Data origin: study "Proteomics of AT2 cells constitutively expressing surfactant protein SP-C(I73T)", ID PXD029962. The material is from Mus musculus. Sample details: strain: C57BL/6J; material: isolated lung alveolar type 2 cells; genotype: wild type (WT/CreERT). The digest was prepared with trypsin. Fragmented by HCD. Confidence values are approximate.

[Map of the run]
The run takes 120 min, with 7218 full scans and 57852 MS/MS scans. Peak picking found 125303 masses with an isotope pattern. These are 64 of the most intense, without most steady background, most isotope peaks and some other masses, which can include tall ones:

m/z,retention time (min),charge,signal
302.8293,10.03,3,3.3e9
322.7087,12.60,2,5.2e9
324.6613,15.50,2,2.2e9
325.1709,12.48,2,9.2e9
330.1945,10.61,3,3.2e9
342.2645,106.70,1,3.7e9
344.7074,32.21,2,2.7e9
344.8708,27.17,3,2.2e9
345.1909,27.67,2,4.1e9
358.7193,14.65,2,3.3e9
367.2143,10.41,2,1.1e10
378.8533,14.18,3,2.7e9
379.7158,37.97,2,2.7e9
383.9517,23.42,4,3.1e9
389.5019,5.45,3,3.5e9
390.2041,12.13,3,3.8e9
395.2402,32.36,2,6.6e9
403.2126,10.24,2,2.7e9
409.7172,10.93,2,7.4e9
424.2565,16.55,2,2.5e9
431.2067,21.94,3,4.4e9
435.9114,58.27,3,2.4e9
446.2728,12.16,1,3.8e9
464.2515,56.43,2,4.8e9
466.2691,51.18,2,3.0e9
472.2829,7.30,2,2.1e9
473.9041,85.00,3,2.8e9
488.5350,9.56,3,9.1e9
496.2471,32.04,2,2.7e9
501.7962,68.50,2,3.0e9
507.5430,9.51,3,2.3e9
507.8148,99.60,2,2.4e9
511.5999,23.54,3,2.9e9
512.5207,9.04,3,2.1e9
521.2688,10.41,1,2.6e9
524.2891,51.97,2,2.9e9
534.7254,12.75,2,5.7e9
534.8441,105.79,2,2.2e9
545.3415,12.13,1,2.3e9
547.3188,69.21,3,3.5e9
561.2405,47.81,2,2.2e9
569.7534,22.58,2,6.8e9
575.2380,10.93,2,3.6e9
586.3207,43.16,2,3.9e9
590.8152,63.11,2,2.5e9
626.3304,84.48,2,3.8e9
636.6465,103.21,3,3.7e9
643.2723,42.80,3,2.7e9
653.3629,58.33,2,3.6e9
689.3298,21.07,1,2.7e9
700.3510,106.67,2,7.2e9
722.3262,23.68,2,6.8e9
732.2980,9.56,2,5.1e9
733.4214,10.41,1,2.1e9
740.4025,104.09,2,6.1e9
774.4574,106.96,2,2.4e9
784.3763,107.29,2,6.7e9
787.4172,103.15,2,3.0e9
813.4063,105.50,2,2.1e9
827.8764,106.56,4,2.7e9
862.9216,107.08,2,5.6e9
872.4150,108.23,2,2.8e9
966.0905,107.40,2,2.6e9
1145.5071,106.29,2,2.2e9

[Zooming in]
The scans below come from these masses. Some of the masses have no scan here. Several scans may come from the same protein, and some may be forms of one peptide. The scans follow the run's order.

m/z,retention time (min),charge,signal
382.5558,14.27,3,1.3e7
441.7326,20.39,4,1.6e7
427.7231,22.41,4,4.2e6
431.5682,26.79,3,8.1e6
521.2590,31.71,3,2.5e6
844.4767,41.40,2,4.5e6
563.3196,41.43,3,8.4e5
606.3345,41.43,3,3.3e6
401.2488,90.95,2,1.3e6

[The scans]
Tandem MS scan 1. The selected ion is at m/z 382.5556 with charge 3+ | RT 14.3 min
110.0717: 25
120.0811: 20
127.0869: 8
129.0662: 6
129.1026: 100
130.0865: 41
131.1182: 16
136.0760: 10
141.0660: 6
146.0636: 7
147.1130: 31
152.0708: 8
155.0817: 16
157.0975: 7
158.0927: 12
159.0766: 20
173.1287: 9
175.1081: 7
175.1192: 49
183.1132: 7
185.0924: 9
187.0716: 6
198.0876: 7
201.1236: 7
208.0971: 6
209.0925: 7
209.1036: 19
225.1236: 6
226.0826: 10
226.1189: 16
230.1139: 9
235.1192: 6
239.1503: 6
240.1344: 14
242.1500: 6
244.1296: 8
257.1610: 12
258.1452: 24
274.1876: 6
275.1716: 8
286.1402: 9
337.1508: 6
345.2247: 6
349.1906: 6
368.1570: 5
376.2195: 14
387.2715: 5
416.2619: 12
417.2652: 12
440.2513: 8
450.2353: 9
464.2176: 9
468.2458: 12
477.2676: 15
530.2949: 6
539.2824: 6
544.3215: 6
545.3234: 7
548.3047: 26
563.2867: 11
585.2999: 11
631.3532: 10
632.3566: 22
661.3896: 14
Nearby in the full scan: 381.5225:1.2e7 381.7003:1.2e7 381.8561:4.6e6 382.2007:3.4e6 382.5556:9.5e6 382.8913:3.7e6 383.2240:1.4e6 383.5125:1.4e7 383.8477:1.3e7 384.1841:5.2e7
Call: LQDKLATTQK
Probability: 99%
Protein: Mitoregulin (Mtln, Q8BT35)
Identified fragments: [(129.1026, "y1-H2O"), (130.0865, "y1-NH3"), (147.1130, "y1"), (225.1236, "b2-NH3"), (242.1500, "b2"), (257.1610, "y2-H2O"), (258.1452, "y2-NH3"), (275.1716, "y2"), (376.2195, "y3"), (468.2458, "b4-NH3"), (477.2676, "y4"), (530.2949, "y5-H2O"), (548.3047, "y5"), (661.3896, "y6")]

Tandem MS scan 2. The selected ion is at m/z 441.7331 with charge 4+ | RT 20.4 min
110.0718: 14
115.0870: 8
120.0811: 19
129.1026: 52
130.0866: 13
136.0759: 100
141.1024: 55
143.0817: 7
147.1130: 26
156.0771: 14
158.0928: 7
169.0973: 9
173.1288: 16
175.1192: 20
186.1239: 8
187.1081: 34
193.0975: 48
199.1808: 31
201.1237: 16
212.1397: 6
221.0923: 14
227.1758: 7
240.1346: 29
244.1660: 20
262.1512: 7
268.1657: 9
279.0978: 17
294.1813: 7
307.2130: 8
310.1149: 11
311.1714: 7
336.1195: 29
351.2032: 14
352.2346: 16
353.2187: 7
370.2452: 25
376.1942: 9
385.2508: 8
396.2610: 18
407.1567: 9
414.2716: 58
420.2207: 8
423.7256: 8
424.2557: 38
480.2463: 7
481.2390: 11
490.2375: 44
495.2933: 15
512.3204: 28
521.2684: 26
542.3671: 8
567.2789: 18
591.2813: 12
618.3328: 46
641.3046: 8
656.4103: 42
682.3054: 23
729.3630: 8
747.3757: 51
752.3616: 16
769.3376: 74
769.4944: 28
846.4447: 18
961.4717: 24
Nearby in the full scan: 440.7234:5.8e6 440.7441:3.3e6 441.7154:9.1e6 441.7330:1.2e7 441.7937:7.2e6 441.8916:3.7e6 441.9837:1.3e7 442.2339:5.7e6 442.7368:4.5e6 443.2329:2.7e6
Call: [+57.0215]-KALAAAGYDVEKNNSR
Probability: 80%
Could also be: K[+57.0215]ALAAAGYDVEKNNSR [10%]
Protein: Histone H1.4 (H1-4, P43274) (or a close relative)
Identified fragments for the leading candidate: [(120.0811, "b2-H2O^2"), (136.0759, "Y immonium"), (158.0928, "y1-NH3"), (175.1192, "y1"), (186.1239, "b1"), (212.1397, "b4-H2O^2"), (240.1346, "b2-NH3"), (262.1512, "y2"), (336.1195, "internal GYD"), (352.2346, "b3-H2O"), (353.2187, "b3-NH3"), (370.2452, "b3"), (376.1942, "y3"), (407.1567, "internal AGYD"), (423.7256, "y7^2"), (424.2557, "b4-NH3"), (481.2390, "y8^2"), (490.2375, "y4"), (495.2933, "b5-NH3"), (512.3204, "b5"), (591.2813, "y10^2"), (618.3328, "y5"), (729.3630, "y6-H2O"), (747.3757, "y6"), (846.4447, "y7"), (961.4717, "y8")]

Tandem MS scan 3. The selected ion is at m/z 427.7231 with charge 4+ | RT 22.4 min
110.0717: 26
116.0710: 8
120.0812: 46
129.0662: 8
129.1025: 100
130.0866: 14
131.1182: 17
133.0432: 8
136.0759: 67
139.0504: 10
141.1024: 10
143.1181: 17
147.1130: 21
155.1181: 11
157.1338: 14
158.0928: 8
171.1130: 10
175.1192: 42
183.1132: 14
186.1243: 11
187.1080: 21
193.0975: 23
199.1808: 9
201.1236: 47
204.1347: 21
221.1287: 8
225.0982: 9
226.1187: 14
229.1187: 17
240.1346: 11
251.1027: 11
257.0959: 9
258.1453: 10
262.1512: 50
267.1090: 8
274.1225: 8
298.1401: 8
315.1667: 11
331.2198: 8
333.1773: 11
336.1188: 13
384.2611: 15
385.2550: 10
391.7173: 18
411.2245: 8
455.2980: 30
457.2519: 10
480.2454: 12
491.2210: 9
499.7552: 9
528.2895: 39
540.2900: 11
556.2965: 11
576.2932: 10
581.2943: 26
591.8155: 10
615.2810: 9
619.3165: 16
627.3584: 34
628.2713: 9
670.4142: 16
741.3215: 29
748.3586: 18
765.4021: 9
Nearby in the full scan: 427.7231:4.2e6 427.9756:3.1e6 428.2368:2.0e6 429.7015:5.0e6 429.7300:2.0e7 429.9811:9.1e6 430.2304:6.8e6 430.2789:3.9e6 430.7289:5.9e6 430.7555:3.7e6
Call: KALAAAGYDVEKNN[+0.9840]SR
Probability: 75%
Could also be: KALAAAGYDVEKN[+0.9840]NSR [10%]
Protein: Histone H1.4 (H1-4, P43274) (or a close relative)
Identified fragments for the leading candidate: [(136.0759, "Y immonium"), (158.0928, "y1-NH3"), (175.1192, "y1"), (183.1132, "b2-NH3"), (262.1512, "y2"), (336.1188, "internal GYD"), (384.2611, "b4"), (455.2980, "b5"), (491.2210, "y4"), (619.3165, "y5"), (748.3586, "y6")]

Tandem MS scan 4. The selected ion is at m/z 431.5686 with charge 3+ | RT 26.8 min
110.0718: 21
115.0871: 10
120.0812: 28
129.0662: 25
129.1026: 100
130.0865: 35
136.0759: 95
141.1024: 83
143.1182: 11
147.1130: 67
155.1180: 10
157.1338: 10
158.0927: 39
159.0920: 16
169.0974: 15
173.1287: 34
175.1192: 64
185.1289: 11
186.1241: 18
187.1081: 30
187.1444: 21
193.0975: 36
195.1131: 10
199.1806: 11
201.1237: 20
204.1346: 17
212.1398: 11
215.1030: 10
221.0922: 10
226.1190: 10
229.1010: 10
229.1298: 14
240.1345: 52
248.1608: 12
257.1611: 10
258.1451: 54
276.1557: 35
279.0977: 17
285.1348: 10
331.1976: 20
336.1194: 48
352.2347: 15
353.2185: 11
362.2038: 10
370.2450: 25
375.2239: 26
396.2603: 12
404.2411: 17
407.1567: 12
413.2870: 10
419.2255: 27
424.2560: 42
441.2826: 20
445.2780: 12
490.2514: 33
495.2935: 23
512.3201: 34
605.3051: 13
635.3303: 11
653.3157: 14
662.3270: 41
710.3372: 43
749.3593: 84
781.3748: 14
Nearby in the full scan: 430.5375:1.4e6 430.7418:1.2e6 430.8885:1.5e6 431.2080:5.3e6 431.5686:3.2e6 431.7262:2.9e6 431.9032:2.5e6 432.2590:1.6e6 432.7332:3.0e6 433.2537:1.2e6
Call: [+57.0215]-KALAAAGYDVEK
Probability: 80%
Could also be: K[+57.0215]ALAAAGYDVEK [5%]
Protein: Histone H1.4 (H1-4, P43274) (or a close relative)
Identified fragments for the leading candidate: [(129.1026, "y1-H2O"), (130.0865, "y1-NH3"), (136.0759, "Y immonium"), (147.1130, "y1"), (186.1241, "b1"), (212.1398, "b4-H2O^2"), (240.1345, "b2-NH3"), (257.1611, "b2"), (258.1451, "y2-H2O"), (276.1557, "y2"), (336.1194, "internal GYD"), (352.2347, "b3-H2O"), (353.2185, "b3-NH3"), (370.2450, "b3"), (375.2239, "y3"), (407.1567, "internal AGYD"), (413.2870, "a4"), (424.2560, "b4-NH3"), (441.2826, "b4"), (490.2514, "y4"), (495.2935, "b5-NH3"), (512.3201, "b5"), (653.3157, "y5"), (710.3372, "y6"), (781.3748, "y7")]

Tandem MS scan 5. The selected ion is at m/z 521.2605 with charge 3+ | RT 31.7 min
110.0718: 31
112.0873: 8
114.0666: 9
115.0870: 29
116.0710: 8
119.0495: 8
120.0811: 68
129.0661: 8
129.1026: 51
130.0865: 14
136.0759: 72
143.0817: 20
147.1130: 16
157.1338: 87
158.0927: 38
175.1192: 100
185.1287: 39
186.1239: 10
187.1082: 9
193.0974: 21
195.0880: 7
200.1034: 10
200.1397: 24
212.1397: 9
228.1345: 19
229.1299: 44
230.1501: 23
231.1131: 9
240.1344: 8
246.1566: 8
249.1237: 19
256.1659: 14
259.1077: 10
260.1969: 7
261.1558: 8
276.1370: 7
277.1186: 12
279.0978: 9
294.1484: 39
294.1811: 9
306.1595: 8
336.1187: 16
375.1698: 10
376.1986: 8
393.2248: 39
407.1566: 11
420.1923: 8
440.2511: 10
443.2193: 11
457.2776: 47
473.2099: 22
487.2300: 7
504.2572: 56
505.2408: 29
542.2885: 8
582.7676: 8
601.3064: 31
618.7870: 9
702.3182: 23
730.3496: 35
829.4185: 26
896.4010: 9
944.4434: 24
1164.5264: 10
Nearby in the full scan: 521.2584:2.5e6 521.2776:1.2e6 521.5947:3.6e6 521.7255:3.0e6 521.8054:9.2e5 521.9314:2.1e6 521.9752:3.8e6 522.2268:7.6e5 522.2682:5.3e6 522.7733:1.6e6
Call: ALAAAGYDVEKN[-17.0265]NSR
Probability: 55%
Could also be: ALAAAGYDVEKNN[-17.0265]SR [20%]
Protein: Histone H1.4 (H1-4, P43274) (or a close relative), if the peptide is right
Identified fragments for the leading candidate: [(112.0873, "R-NH3 immonium"), (136.0759, "Y immonium"), (157.1338, "a2"), (158.0927, "y1-NH3"), (175.1192, "y1"), (185.1287, "b2"), (200.1034, "internal AAG"), (256.1659, "b3"), (336.1187, "internal GYD"), (376.1986, "y3"), (407.1566, "internal AGYD"), (473.2099, "y4"), (582.7676, "y10^2"), (601.3064, "y5"), (730.3496, "y6"), (829.4185, "y7"), (944.4434, "y8"), (1164.5264, "y10")]

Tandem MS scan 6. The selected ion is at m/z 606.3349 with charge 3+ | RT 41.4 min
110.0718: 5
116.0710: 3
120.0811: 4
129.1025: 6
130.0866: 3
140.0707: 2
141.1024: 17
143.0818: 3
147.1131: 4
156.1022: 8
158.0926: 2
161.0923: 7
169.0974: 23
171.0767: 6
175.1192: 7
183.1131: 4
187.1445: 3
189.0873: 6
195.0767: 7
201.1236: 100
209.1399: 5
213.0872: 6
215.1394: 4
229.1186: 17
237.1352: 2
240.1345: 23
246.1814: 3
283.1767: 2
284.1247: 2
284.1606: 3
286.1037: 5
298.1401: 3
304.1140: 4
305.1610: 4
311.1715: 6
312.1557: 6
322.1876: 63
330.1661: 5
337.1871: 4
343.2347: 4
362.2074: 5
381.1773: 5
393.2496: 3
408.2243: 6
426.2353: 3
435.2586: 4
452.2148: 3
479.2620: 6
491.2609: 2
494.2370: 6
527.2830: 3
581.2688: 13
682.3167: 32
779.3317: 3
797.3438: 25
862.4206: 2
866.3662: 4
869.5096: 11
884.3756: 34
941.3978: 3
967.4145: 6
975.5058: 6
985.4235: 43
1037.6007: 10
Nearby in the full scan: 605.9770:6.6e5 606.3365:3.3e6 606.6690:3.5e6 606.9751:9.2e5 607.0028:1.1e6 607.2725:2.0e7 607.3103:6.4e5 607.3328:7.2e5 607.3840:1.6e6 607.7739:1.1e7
Call: ETAPAAPAAPAPAEKTPVK
Probability: 90%
Protein: Histone H1.4 (H1-4, P43274)
Identified fragments: [(129.1025, "y1-H2O"), (130.0866, "y1-NH3"), (147.1131, "y1"), (213.0872, "b2-H2O"), (246.1814, "y2"), (284.1247, "b3-H2O"), (343.2347, "y3"), (381.1773, "b4-H2O"), (435.2586, "y8^2"), (452.2148, "b5-H2O"), (869.5096, "y8"), (1037.6007, "y10")]

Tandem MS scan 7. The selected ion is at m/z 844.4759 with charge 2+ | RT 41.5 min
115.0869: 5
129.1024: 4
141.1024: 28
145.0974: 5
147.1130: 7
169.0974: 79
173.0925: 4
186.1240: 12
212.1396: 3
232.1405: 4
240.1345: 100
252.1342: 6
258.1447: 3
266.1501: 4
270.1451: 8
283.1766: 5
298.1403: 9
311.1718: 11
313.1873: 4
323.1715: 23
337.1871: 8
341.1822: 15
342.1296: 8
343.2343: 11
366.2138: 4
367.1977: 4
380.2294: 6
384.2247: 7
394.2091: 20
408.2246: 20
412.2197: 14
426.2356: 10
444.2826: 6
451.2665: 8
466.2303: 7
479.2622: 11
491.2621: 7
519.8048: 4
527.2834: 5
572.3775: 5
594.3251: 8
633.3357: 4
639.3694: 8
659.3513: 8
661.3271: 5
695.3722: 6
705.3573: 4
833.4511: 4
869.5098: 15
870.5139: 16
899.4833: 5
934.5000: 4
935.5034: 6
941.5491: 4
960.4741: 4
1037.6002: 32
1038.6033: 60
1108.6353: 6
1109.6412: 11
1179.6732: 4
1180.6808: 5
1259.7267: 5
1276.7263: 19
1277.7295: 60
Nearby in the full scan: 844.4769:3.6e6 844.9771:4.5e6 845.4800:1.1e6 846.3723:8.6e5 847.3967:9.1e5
Compared with scan 6, the neutral mass is about 129.05 Da lighter. The two peak together, so the shorter may have broken off the longer in the ion source. The peaks in common include scan 6's y1, y3, y8 and y10.
Call: TAPAAPAAPAPAEKTPVK
Probability: 99%
Protein: Histone H1.4 (H1-4, P43274)
Identified fragments: [(129.1024, "y1-H2O"), (145.0974, "a2"), (147.1130, "y1"), (173.0925, "b2"), (240.1345, "internal APA"), (252.1342, "b3-H2O"), (266.1501, "internal PAP"), (270.1451, "b3"), (298.1403, "internal PAE"), (311.1718, "internal APAA"), (313.1873, "a4"), (323.1715, "b4-H2O"), (337.1871, "internal PAAP"), (341.1822, "b4"), (343.2343, "y3"), (384.2247, "a5"), (394.2091, "b5-H2O"), (408.2246, "internal PAAPA"), (412.2197, "b5"), (426.2356, "internal PAEK"), (444.2826, "y4"), (466.2303, "internal PAPAE"), (479.2622, "internal PAAPAA"), (491.2621, "b6-H2O"), (527.2834, "internal PAEKT"), (572.3775, "y5"), (594.3251, "internal PAPAEK"), (633.3357, "b8-H2O"), (869.5098, "y8"), (870.5139, "y8 isotope"), (1037.6002, "y10"), (1108.6353, "y11"), (1179.6732, "y12"), (1180.6808, "y12 isotope"), (1276.7263, "y13")]

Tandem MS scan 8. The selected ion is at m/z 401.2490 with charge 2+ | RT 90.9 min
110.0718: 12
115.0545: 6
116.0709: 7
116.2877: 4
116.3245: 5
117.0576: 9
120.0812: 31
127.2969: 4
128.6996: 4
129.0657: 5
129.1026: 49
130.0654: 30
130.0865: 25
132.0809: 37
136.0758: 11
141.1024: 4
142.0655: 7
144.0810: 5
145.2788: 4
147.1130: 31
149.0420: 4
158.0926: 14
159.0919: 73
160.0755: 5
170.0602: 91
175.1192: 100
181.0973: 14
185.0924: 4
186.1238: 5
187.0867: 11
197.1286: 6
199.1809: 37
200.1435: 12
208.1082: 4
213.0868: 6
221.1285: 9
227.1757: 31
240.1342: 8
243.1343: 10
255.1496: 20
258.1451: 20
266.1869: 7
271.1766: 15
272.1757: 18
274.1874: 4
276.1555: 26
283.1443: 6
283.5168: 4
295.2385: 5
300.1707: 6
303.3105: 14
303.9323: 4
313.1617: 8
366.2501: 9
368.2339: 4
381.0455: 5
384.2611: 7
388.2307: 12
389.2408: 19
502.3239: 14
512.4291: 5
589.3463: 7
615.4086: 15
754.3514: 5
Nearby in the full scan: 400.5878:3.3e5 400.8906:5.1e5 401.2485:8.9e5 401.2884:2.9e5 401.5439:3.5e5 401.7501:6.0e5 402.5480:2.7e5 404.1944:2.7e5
Call: unidentified

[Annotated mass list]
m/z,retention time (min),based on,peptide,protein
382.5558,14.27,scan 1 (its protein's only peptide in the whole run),LQDKLATTQK,Mtln (rests on one peptide)
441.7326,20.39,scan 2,[+57.0215]-KALAAAGYDVEKNNSR (site uncertain),H1-4 (or a close relative)
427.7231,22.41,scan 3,KALAAAGYDVEKNN[+0.9840]SR (site uncertain),H1-4 (or a close relative)
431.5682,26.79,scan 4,[+57.0215]-KALAAAGYDVEK (site uncertain),H1-4 (or a close relative)
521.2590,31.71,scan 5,ALAAAGYDVEKN[-17.0265]NSR (uncertain),"H1-4 (or a close relative), if the peptide is right"
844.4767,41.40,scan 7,TAPAAPAAPAPAEKTPVK,H1-4
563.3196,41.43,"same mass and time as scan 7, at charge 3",TAPAAPAAPAPAEKTPVK,H1-4
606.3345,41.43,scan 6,ETAPAAPAAPAPAEKTPVK,H1-4
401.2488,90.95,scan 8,unlabelled,-

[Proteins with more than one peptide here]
- Scans 2, 3, 4, 6 and 7: 4 peptides of Histone H1.4 (H1-4, P43274). These scans cover residues 3-21 and 64-79 of its 219 residues. 2 of the peptides could also come from a close relative. Scan 5 may belong here too.